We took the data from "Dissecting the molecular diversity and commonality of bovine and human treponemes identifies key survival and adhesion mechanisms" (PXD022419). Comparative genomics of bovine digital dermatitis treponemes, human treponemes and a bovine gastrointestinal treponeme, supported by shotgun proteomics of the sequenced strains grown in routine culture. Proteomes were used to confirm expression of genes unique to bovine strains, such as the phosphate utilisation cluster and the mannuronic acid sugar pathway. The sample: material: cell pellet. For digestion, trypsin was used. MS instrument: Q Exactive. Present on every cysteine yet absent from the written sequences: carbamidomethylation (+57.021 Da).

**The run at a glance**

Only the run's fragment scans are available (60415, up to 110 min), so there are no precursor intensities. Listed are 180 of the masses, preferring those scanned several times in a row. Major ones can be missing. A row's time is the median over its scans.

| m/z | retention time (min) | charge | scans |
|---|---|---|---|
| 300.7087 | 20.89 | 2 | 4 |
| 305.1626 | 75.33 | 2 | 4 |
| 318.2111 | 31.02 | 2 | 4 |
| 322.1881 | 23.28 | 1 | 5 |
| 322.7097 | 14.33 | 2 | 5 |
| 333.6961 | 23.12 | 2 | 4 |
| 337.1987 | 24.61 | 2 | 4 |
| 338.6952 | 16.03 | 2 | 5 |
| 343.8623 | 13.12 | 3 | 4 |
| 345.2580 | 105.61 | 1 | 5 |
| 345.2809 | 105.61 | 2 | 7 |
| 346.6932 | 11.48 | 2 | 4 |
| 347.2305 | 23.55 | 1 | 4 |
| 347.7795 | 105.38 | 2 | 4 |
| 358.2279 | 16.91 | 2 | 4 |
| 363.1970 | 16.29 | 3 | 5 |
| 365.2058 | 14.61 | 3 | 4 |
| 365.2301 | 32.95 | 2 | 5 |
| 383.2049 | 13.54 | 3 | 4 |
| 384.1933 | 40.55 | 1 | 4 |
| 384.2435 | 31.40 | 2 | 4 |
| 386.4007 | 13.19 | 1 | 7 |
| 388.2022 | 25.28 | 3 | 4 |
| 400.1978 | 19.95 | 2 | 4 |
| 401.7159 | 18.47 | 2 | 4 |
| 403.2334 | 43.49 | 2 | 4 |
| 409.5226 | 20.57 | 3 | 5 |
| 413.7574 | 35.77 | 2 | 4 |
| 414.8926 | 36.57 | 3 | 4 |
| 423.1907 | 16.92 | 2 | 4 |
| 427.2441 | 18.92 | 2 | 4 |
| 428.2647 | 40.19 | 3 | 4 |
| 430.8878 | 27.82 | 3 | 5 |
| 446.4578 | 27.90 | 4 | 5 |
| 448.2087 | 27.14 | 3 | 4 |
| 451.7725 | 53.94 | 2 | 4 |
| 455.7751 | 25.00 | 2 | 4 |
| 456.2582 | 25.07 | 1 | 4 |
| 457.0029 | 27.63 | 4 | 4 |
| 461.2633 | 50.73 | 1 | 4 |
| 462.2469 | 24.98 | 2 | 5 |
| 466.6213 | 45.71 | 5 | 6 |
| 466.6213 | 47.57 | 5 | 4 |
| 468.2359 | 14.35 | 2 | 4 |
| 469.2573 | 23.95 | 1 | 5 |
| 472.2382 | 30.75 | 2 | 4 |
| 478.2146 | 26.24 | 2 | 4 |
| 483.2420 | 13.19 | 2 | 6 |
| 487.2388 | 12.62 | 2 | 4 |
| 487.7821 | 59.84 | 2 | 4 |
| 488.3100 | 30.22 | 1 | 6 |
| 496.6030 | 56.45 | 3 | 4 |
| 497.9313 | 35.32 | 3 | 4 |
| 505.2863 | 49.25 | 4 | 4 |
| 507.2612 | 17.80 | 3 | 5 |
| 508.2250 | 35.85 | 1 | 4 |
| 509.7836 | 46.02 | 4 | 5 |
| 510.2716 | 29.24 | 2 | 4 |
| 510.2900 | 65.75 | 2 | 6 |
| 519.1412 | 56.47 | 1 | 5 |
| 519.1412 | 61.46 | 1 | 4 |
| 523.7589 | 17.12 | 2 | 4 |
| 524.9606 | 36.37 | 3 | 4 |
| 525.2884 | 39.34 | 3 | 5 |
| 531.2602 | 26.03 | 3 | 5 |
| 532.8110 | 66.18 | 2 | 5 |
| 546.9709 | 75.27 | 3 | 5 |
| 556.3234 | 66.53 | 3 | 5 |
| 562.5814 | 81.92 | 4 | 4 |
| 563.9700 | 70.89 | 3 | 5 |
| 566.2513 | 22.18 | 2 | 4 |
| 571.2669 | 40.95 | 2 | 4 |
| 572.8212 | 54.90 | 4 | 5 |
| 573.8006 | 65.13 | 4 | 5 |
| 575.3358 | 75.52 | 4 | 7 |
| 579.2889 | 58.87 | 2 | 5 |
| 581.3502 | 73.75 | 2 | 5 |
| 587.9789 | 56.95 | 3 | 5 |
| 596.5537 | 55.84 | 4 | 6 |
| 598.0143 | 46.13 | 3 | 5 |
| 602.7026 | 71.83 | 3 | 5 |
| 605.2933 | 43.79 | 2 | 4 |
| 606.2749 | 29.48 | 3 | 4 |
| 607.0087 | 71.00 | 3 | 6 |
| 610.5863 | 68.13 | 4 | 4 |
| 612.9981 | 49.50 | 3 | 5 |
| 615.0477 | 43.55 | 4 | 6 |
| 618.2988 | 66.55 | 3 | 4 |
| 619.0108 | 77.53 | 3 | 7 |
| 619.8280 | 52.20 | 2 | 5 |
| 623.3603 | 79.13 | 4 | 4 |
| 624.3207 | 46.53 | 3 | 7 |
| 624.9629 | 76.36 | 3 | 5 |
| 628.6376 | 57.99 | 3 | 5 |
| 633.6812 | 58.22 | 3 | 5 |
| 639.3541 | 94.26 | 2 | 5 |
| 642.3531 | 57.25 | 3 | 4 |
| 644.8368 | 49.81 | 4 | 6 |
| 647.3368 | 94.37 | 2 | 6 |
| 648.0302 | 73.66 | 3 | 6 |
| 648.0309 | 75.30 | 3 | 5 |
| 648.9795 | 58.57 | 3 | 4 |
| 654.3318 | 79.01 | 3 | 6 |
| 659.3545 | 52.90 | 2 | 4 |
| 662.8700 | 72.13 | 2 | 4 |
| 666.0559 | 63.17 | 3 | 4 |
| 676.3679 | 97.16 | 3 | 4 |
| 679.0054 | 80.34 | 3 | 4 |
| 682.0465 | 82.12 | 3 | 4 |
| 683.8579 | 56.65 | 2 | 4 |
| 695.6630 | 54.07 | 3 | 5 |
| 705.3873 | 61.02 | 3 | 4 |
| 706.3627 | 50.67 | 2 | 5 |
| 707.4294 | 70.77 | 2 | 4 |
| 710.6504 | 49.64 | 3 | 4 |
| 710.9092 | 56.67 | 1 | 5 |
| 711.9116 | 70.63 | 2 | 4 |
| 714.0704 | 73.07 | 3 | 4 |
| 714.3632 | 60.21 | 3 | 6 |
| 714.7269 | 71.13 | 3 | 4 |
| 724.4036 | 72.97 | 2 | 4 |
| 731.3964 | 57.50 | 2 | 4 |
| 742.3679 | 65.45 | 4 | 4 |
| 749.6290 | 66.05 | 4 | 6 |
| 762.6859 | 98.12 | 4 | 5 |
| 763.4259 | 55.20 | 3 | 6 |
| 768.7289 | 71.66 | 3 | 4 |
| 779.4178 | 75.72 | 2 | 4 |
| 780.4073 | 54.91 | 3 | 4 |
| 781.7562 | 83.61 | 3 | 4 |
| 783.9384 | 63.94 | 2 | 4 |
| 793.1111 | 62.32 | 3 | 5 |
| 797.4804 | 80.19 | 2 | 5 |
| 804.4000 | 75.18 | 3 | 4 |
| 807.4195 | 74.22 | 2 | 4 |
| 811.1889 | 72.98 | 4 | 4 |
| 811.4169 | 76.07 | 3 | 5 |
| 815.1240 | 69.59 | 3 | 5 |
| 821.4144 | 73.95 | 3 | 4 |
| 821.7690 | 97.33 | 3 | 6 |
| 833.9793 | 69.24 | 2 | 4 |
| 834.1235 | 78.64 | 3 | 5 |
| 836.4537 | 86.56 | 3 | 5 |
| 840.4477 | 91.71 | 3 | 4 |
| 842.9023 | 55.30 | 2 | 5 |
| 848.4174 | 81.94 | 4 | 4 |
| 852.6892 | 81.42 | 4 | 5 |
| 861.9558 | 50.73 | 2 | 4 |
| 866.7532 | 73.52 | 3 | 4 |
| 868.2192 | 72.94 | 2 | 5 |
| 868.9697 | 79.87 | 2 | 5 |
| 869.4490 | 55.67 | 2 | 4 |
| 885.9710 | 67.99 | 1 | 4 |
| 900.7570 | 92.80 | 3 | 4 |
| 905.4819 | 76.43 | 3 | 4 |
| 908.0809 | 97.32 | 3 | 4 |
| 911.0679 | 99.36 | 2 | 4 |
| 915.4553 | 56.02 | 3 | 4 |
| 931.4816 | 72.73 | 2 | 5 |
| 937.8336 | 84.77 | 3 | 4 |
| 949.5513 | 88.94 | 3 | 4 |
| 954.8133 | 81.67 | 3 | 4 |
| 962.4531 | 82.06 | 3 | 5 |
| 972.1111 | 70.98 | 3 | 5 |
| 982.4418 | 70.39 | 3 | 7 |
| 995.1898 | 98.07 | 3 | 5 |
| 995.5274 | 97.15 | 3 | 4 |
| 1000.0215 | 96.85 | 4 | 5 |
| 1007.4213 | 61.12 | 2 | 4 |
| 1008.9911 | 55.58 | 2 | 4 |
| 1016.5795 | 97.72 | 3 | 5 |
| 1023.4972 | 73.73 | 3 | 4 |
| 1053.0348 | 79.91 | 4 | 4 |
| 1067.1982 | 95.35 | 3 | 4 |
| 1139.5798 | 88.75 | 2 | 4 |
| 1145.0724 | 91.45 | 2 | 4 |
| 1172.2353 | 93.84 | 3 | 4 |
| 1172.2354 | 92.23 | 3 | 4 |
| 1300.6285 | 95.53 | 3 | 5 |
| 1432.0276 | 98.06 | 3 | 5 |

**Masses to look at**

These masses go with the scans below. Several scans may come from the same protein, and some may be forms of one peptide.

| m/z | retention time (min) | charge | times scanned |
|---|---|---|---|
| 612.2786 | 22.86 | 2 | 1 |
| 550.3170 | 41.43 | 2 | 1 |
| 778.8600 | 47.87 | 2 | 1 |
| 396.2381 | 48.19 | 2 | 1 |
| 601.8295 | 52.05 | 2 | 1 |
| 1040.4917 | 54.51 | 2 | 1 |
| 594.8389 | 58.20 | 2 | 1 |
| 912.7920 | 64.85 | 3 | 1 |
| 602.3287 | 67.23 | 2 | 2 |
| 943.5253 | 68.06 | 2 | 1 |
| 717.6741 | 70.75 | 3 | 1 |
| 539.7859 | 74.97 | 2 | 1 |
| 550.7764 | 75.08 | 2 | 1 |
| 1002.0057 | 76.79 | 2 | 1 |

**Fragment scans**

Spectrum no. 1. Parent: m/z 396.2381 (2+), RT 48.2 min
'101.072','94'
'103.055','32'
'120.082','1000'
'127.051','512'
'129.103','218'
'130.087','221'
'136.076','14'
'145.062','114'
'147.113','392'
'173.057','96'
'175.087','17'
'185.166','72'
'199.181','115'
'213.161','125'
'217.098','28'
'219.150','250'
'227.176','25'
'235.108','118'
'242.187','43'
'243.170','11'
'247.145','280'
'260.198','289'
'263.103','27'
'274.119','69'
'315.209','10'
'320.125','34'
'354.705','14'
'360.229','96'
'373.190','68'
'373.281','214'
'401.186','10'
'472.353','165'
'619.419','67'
Top candidate: GDFVLLK
Match confidence: 0.99
Next best: none in contention
Identified fragments: 120.082 imm. F; 147.113 y1; 260.198 y2; 247.145 int FV; 219.150 int FV-CO; 130.087 y1-NH3; 129.103 y1-H2O; 373.281 y3; 472.353 y4; 213.161 int VL; 235.108 int DF-CO; 199.181 int LL-CO; 145.062 a2; 173.057 b2; 360.229 int FVL; 185.166 int VL-CO; 619.419 y5; 242.187 y2-H2O; 320.125 b3; 263.103 int DF; 227.176 int LL; 243.170 y2-NH3; 401.186 b4-H2O

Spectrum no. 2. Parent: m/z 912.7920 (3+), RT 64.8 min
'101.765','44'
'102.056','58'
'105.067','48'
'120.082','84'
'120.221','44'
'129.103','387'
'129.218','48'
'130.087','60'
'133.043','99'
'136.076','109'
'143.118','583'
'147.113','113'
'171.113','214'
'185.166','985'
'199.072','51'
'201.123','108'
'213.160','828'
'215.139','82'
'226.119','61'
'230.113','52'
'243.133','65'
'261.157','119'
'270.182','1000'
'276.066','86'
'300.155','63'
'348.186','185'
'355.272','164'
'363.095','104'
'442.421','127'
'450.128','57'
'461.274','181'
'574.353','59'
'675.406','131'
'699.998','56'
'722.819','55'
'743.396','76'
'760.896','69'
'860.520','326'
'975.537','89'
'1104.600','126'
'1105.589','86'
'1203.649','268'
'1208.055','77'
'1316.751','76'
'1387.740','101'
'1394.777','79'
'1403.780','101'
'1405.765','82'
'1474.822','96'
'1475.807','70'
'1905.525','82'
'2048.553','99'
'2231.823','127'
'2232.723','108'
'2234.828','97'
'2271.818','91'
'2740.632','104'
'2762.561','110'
Top candidate: VLGIESSCDETAASIVEDGKTILSNK
Match confidence: 0.99
Next best: none in contention
Identified fragments: 270.182 b3; 185.166 a2; 213.160 b2; 143.118 int LG-CO; 129.103 y1-H2O; 860.520 y8; 1203.649 y11; 171.113 int LG; 348.186 y3; 461.274 y4; 675.406 y6; 1104.600 y10; 261.157 y2; 147.113 y1; 201.123 int SI; 363.095 int SCD; 1403.780 y13; 133.043 imm. C(cam); 1474.822 y14; 975.537 y9; 276.066 int CD; 215.139 int TI; 1316.751 y12; 243.133 int IE; 300.155 int GIE; 130.087 y1-NH3; 574.353 y5; 102.056 imm. E; 450.128 int SSCD; 230.113 int AAS

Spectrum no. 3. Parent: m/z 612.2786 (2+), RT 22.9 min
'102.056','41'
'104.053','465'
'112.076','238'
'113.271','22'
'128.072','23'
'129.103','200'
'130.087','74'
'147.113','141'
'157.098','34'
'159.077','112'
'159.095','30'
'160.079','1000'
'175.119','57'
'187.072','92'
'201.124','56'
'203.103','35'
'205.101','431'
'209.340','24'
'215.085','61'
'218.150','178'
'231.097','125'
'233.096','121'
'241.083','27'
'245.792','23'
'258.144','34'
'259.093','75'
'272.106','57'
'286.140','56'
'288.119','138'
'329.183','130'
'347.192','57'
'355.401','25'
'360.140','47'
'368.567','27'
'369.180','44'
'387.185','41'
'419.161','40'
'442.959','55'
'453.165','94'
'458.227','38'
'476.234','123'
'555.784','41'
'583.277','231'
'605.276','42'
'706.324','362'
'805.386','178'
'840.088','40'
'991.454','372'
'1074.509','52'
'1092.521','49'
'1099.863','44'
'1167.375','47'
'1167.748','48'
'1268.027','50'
Top candidate: MTGEVTEEEAK
Match confidence: 0.99
Next best: none in contention
Identified fragments: 104.053 imm. M; 205.101 a2; 991.454 y9; 706.324 y6; 129.103 y1-H2O; 805.386 y7; 218.150 y2; 147.113 y1; 288.119 int TGE; 329.183 y3-H2O; 231.097 int TE; 476.234 y4; 233.096 b2; 159.077 int TG; 187.072 int GE; 259.093 int EE; 130.087 y1-NH3; 215.085 b2-H2O; 272.106 b3-H2O; 347.192 y3; 201.124 y2-NH3; 286.140 int GEV; 1074.509 y10-H2O; 1092.521 y10; 360.140 int TEE; 605.276 y5; 387.185 int TGEV; 102.056 imm. E; 419.161 b4; 458.227 y4-H2O; 203.103 int TE-CO; 241.083 int EE-H2O

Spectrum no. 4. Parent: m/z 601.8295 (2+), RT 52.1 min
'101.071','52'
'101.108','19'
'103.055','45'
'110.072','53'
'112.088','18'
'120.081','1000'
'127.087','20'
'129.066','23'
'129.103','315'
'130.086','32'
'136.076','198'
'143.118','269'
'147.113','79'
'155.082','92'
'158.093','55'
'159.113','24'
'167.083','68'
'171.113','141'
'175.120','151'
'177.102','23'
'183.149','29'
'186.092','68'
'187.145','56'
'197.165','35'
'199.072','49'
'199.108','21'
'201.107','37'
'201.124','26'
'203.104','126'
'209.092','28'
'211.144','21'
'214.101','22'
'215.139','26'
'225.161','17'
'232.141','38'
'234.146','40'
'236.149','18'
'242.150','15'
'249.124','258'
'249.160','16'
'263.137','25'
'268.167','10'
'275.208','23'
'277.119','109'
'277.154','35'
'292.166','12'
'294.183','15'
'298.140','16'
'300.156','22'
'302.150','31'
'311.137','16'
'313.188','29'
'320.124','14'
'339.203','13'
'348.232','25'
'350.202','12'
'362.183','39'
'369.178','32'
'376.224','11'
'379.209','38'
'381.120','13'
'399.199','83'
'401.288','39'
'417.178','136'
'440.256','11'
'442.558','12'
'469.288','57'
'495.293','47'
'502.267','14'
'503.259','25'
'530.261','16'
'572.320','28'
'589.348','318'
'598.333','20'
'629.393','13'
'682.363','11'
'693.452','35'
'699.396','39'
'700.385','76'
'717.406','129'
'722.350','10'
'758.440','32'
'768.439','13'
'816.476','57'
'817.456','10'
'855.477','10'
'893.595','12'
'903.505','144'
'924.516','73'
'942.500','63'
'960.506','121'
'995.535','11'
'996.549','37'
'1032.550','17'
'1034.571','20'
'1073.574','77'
Top candidate: GLESVQPIFGR
Match confidence: 0.99
Next best: none in contention
Identified fragments: 120.081 imm. F; 589.348 y5; 143.118 a2; 175.120 y1; 903.505 y8; 171.113 b2; 717.406 y6; 700.385 y6-NH3; 816.476 y7; 158.093 y1-NH3; 101.071 imm. Q; 362.183 y3-NH3; 232.141 y2; 379.209 y3; 369.178 b4-H2O; 183.149 int PI-CO; 572.320 y5-NH3; 300.156 b3; 211.144 int PI; 112.088 imm. R-NH3; 1032.550 y9; 339.203 int QPI
Another precursor seems to contribute: QMSSAVFYLR/2 at m/z 601.31, with 598.333 y4; 768.439 y6; 855.477 y7; 942.500 y8

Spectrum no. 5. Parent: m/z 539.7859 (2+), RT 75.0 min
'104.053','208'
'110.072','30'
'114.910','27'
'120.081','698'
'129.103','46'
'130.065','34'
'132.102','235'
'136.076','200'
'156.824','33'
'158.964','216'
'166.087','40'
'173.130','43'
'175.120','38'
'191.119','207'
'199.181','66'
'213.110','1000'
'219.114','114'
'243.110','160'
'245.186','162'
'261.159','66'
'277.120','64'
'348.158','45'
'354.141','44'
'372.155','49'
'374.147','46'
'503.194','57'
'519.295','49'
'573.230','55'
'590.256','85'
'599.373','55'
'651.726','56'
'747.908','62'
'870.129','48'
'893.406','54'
Top candidate: AFENQMLLL
Match confidence: 0.99
Next best: none in contention
Identified fragments: 120.081 imm. F; 132.102 y1; 104.053 imm. M; 191.119 a2; 245.186 y2; 243.110 int NQ; 219.114 b2; 590.256 b5; 277.120 int FE; 503.194 int ENQM; 573.230 b5-NH3; 372.155 int ENQ; 374.147 int NQM; 348.158 b3; 354.141 int ENQ-H2O

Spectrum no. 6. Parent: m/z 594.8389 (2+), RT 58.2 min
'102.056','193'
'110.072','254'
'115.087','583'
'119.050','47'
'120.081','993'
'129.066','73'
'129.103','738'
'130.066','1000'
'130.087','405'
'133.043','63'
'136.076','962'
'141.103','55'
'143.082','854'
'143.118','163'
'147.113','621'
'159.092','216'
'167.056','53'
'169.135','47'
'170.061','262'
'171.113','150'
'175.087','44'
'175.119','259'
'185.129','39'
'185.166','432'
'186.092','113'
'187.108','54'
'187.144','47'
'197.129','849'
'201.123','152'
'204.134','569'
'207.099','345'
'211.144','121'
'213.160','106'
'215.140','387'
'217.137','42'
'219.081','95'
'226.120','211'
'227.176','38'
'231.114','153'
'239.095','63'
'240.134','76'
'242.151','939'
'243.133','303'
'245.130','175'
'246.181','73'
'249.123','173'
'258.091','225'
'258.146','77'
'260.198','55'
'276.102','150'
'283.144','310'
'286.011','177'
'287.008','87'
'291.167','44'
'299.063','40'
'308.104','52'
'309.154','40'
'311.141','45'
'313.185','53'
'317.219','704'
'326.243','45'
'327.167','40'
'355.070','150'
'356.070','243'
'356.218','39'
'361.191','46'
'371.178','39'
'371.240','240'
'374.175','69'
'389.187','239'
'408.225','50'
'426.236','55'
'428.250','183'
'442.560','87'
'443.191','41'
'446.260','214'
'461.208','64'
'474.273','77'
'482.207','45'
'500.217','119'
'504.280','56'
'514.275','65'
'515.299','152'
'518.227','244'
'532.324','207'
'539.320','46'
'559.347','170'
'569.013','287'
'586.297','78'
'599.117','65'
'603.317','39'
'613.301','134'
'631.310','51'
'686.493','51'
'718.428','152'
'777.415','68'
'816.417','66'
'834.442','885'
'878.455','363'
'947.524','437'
Top candidate: AAVLGSMLELGK
Match confidence: 0.99
Next best: none in contention
Identified fragments: 242.151 b3; 834.442 y8; 143.082 b2; 129.103 y1-H2O; 317.219 y3; 147.113 y1; 115.087 a2; 204.134 y2; 947.524 y9; 130.087 y1-NH3; 389.187 int LGSM; 258.091 int GSM-H2O; 446.260 y4; 102.056 imm. E; 428.250 y4-H2O; 559.347 y5; 276.102 int GSM; 258.146 int LGS; 240.134 int LGS-H2O; 374.175 int MLE; 777.415 y7; 461.208 int SMLE; 187.108 y2-NH3; 356.218 int LEL

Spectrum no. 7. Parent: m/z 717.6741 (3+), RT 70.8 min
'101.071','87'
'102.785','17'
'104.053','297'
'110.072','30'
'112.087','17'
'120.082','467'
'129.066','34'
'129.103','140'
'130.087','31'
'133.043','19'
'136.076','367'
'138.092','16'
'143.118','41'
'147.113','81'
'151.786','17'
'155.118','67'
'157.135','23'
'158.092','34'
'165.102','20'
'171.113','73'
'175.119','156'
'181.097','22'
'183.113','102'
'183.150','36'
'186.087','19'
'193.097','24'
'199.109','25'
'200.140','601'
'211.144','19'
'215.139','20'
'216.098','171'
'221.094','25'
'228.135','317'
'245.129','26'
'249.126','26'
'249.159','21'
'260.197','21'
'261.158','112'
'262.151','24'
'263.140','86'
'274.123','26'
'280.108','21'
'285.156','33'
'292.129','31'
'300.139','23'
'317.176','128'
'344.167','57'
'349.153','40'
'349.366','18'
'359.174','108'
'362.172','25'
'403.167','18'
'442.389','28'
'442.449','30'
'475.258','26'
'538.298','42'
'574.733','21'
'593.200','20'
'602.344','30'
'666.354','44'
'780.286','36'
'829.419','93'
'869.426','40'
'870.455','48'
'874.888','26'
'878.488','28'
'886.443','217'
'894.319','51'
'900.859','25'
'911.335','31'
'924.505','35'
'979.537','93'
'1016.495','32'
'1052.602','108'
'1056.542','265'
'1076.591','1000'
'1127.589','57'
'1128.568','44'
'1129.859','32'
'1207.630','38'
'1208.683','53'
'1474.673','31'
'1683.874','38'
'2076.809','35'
Top candidate: FCTDNAAMIAGLGYQYLSR
Match confidence: 0.99
Next best: none in contention
Identified fragments: 120.082 imm. F; 136.076 imm. Y; 228.135 int GLG; 104.053 imm. M; 1056.542 y9; 886.443 y7; 175.119 y1; 829.419 y6; 101.071 imm. Q; 1127.589 y10; 894.319 b8-NH3; 666.354 y5; 538.298 y4; 869.426 y7-NH3; 349.153 int GYQ; 780.286 b7; 158.092 y1-NH3; 911.335 b8; 274.123 int AAM; 262.151 y2; 280.108 a2; 133.043 imm. C(cam); 112.087 imm. R-NH3

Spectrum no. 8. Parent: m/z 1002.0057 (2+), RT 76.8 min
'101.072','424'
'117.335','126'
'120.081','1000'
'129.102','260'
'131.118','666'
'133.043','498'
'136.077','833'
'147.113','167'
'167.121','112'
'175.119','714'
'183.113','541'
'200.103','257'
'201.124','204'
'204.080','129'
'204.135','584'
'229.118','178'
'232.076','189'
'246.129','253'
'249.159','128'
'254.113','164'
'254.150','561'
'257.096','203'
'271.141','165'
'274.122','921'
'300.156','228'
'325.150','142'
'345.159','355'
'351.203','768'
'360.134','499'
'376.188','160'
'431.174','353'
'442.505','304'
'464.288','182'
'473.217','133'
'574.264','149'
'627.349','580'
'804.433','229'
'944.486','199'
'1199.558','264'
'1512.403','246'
Top candidate: ICAQAAASDIDFIYLFGK
Match confidence: 0.90
Next best: none in contention
Identified fragments: 120.081 imm. F; 274.122 b2; 136.077 imm. Y; 351.203 y3; 204.135 y2; 627.349 y5; 360.134 int CAQ; 133.043 imm. C(cam); 101.072 imm. Q; 345.159 b3; 431.174 int CAQA; 129.102 y1-H2O; 200.103 int AQ; 246.129 a2; 201.124 int DI-CO; 232.076 int CA; 464.288 y4; 229.118 int DI; 147.113 y1; 271.141 int AQA; 376.188 int IDF; 473.217 b4; 204.080 int CA-CO

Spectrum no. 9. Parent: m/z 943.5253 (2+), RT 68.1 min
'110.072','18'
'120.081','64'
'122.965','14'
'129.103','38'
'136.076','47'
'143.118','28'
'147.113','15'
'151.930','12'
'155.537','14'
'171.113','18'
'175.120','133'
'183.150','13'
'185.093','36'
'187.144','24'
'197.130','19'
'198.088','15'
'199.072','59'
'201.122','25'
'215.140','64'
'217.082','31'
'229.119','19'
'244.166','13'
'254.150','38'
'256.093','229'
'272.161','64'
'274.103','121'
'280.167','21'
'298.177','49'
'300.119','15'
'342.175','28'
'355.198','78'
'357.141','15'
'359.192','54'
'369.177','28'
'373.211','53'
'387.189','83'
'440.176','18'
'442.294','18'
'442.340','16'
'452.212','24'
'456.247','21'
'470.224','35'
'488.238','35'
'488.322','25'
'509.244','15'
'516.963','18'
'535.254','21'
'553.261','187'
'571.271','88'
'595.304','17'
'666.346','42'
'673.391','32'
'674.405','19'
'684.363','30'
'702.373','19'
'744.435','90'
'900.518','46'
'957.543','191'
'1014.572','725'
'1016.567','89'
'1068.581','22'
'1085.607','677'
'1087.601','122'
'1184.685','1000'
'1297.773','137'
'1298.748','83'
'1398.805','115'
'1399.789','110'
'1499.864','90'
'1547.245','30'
Top candidate: DTGLTTIVAGGGVAANSLLR
Match confidence: 0.99
Next best: none in contention
Identified fragments: 1184.685 y13; 1014.572 y11; 1085.607 y12; 256.093 b3-H2O; 957.543 y10; 1297.773 y14; 175.120 y1; 274.103 b3; 1398.805 y15; 744.435 y7; 1499.864 y16; 571.271 b6-H2O; 387.189 b4; 215.140 int LT; 272.161 int TGL; 199.072 b2-H2O; 359.192 a4; 373.211 int TGLT; 900.518 y9; 254.150 int TGL-H2O; 488.238 b5; 470.224 b5-H2O; 673.391 y6; 217.082 b2; 684.363 b7-H2O; 143.118 int GL-CO; 369.177 b4-H2O; 201.122 int SL; 488.322 y4; 187.144 int LT-CO; 1068.581 y12-NH3; 702.373 b7; 197.130 int LT-H2O; 171.113 int GL

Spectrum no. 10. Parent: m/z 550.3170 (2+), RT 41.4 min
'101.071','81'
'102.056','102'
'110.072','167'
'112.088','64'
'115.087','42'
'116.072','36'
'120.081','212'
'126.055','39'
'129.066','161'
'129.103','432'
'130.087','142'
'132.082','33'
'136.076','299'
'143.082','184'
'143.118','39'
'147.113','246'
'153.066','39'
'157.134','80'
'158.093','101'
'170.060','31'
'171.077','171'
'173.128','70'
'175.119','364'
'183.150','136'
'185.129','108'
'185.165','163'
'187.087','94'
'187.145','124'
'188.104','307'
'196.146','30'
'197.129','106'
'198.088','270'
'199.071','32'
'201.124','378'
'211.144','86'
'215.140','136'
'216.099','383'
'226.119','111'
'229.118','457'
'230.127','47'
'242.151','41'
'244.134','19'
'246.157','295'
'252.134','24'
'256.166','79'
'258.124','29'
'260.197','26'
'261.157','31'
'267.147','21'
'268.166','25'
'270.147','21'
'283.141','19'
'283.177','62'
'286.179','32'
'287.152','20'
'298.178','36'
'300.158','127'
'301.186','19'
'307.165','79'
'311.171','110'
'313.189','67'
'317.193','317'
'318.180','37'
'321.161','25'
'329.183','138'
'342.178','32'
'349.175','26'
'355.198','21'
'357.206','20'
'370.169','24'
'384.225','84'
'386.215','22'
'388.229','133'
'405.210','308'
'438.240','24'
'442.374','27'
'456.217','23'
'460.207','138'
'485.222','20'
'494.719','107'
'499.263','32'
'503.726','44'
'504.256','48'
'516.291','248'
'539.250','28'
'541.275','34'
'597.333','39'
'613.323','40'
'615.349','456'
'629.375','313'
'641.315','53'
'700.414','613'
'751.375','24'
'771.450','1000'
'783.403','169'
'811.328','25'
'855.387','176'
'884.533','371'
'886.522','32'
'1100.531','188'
Top candidate: NTLAALQAAAR
Match confidence: 0.99
Next best: none in contention
Identified fragments: 771.450 y8; 700.414 y7; 216.099 b2; 884.533 y9; 175.119 y1; 317.193 y3; 629.375 y6; 188.104 a2; 246.157 y2; 198.088 b2-H2O; 516.291 y5; 329.183 b3; 388.229 y4; 311.171 b3-H2O; 158.093 y1-NH3; 384.225 int AALQ; 101.071 imm. Q; 256.166 int LAA; 313.189 int ALQ; 112.088 imm. R-NH3; 342.178 int QAAA; 286.179 int TLA; 199.071 b2-NH3; 499.263 y5-NH3; 268.166 int TLA-H2O; 301.186 a3

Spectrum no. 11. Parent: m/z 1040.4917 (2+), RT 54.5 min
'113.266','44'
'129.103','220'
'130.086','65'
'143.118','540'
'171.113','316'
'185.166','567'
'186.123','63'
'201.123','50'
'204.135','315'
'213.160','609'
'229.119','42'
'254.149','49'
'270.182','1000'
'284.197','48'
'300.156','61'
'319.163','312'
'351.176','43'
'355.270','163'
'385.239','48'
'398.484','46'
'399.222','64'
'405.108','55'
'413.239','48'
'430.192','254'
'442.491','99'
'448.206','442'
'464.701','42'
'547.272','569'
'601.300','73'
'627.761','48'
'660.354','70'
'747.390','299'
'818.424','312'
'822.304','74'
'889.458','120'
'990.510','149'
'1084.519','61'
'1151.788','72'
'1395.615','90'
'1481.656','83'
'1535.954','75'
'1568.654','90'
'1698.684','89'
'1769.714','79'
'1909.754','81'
Relative to scan 2, this peptide measures about 656.39 Da lighter. Shared peaks include scan 2's b2 and b3. Shifted by that mass: that scan's y8 to 204.135 (y2 here), y10 to 448.206 (y4 here), y11 to 547.272 (y5 here), y12 to 660.354 (y6 here), y13 to 747.390 (y7 here).
Top candidate: VLGIESSCDETAASIVEDGK
Match confidence: 0.99
Next best: none in contention
Identified fragments: 270.182 b3; 213.160 b2; 547.272 y5; 185.166 a2; 143.118 int LG-CO; 448.206 y4; 171.113 int LG; 204.135 y2; 818.424 y8; 319.163 y3; 747.390 y7; 430.192 y4-H2O; 129.103 y1-H2O; 990.510 y10; 889.458 y9; 1568.654 y15; 1481.656 y14; 660.354 y6; 130.086 y1-NH3; 186.123 y2-H2O; 300.156 int GIE; 405.108 int CDE; 201.123 int SI; 284.197 int LGI; 413.239 int LGIE; 229.119 int VE

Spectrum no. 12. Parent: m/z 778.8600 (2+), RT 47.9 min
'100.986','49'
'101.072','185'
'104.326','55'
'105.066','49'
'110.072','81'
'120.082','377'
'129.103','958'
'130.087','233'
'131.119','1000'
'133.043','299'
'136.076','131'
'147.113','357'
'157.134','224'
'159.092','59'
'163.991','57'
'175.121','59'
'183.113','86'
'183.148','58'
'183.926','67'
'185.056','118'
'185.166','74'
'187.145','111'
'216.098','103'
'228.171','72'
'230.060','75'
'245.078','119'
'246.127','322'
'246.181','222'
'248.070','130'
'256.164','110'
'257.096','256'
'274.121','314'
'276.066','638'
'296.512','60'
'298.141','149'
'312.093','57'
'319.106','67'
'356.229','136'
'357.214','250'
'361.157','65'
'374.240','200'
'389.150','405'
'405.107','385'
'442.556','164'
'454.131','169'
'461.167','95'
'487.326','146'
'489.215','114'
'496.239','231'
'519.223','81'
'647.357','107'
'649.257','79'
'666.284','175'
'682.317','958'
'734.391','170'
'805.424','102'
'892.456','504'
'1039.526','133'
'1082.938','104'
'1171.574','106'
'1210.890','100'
Top candidate: LCDEFSASCIQVK
Match confidence: 0.99
Next best: none in contention
Identified fragments: 129.103 y1-H2O; 892.456 y8; 389.150 b3; 405.107 int CDE; 120.082 imm. F; 147.113 y1; 246.127 a2; 274.121 b2; 133.043 imm. C(cam); 357.214 y3-NH3; 130.087 y1-NH3; 246.181 y2; 374.240 y3; 101.072 imm. Q; 734.391 y6; 487.326 y4; 356.229 y3-H2O; 1039.526 y9; 489.215 int SCIQ; 647.357 y5; 805.424 y7; 228.171 y2-H2O; 319.106 int ASC; 361.157 a3

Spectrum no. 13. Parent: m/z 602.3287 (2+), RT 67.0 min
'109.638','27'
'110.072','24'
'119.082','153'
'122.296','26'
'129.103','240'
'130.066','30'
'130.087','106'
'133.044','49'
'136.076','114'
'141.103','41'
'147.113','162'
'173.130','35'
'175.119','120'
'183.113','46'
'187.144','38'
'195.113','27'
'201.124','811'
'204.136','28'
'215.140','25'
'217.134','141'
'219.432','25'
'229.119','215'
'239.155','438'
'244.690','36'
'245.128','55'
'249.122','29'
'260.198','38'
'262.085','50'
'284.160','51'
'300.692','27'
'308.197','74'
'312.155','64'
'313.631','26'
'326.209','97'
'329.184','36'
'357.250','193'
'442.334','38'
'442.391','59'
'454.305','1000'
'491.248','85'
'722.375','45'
Top candidate: DLTCIFPPLK
Match confidence: 0.98
Next best: none in contention
Identified fragments: 454.305 y4; 201.124 a2; 129.103 y1-H2O; 229.119 b2; 357.250 y3; 147.113 y1; 217.134 int FP-CO; 130.087 y1-NH3; 308.197 int PPL; 312.155 b3-H2O; 245.128 int FP; 262.085 int TC; 133.044 imm. C(cam); 187.144 int LT-CO; 260.198 y2; 195.113 int PP; 215.140 int LT

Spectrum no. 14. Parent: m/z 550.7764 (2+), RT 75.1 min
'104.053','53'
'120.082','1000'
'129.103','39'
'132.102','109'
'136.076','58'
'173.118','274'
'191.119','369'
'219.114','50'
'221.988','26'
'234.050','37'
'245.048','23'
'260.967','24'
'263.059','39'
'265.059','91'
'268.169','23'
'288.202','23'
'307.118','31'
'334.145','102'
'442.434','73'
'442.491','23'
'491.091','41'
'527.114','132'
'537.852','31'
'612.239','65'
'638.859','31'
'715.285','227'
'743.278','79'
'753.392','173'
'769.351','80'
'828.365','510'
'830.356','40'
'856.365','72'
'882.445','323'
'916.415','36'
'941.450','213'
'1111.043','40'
Relative to scan 5, this peptide measures about 21.98 Da heavier. The peaks in common include scan 5's b2 and y1. Shifted by that mass: that scan's b5 to 612.239.
Top candidate: AFENQMLLL plus a sodium ion in place of a proton (+21.982 Da), site not determined
Match confidence: 0.90
Next best: none in contention
Identified fragments: 120.082 imm. F; 828.365 a7; 191.119 a2; 882.445 y7; 715.285 a6; 132.102 y1; 743.278 b6; 856.365 b7; 612.239 b5; 104.053 imm. M; 219.114 b2

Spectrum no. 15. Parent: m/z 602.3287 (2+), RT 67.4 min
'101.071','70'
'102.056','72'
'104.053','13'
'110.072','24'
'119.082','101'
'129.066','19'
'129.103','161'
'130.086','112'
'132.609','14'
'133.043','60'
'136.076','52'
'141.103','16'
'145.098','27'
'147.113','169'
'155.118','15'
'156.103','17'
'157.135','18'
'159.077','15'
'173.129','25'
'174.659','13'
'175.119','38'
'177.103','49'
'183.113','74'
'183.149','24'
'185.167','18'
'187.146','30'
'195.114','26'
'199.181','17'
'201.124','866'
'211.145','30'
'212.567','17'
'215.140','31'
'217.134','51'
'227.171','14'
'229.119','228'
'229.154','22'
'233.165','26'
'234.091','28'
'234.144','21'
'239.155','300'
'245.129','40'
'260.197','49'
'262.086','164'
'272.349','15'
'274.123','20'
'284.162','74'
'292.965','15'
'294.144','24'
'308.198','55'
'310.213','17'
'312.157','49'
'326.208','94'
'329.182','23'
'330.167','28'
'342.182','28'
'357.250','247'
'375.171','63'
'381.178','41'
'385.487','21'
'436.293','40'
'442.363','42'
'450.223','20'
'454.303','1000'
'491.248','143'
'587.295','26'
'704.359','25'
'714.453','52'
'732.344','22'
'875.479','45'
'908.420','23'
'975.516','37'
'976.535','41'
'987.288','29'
The same precursor as scan 13 and at about the same time. The peaks in common include scan 13's b2, y1, y2, y3 and y4.
Top candidate: DLTCIFPPLK
Match confidence: 0.99
Next best: none in contention
Identified fragments: 454.303 y4; 201.124 a2; 357.250 y3; 229.119 b2; 147.113 y1; 262.086 int TC; 129.103 y1-H2O; 130.086 y1-NH3; 375.171 int LTC; 133.043 imm. C(cam); 308.198 int PPL; 714.453 y6; 217.134 int FP-CO; 312.157 b3-H2O; 260.197 y2; 245.129 int FP; 436.293 y4-H2O; 215.140 int LT; 187.146 int LT-CO; 211.145 int PL; 342.182 int FPP; 330.167 b3; 234.091 int TC-CO; 195.114 int PP; 183.149 int PL-CO; 732.344 b6-H2O; 274.123 int CI

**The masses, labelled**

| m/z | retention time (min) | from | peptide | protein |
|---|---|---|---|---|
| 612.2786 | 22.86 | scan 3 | MTGEVTEEEAK | Bifunctional oligoribonuclease/PAP phosphatase NrnA (A0A0B7H026) |
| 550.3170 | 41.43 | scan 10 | NTLAALQAAAR | murF |
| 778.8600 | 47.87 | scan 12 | LCDEFSASCIQVK | murF |
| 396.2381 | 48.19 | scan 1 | GDFVLLK | murF |
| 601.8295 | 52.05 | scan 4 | GLESVQPIFGR | murF |
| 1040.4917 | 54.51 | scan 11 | VLGIESSCDETAASIVEDGK | tsaD |
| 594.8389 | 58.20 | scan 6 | AAVLGSMLELGK | murF |
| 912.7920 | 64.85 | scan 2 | VLGIESSCDETAASIVEDGKTILSNK | tsaD |
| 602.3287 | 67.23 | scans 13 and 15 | DLTCIFPPLK | tsaD |
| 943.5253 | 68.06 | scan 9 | DTGLTTIVAGGGVAANSLLR | tsaD |
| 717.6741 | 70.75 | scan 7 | FCTDNAAMIAGLGYQYLSR | tsaD |
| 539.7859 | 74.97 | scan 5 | AFENQMLLL | Bifunctional oligoribonuclease/PAP phosphatase NrnA (A0A0B7H026) |
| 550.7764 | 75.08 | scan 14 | AFENQMLLL, carrying a sodium ion in place of a proton (+21.982 Da) at an undetermined site | Bifunctional oligoribonuclease/PAP phosphatase NrnA (A0A0B7H026) |
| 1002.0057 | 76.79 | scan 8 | ICAQAAASDIDFIYLFGK | murF |

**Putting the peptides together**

- Scans 1, 4, 6, 8, 10 and 12: 6 peptides of UDP-N-acetylmuramoyl-tripeptide--D-alanyl-D-alanine ligase (murF, A0A0B7GQD6, Treponema phagedenis). These scans cover residues 88-111, 318-328, 367-378, 387-404 and 442-448 of its 466 residues.
- Scans 2, 7, 9, 11, 13 and 15: 5 peptides of tRNA N6-adenosine threonylcarbamoyltransferase (tsaD, A0A0B7GW34, Treponema phagedenis). These scans cover residues 3-28, 260-279 and 287-315 of its 342 residues.
- Scans 3, 5 and 14: 2 peptides of Bifunctional oligoribonuclease/PAP phosphatase NrnA (FUT82_07670, A0A0B7H026, Treponema phagedenis). These scans cover residues 148-158 and 322-330 of its 330 residues.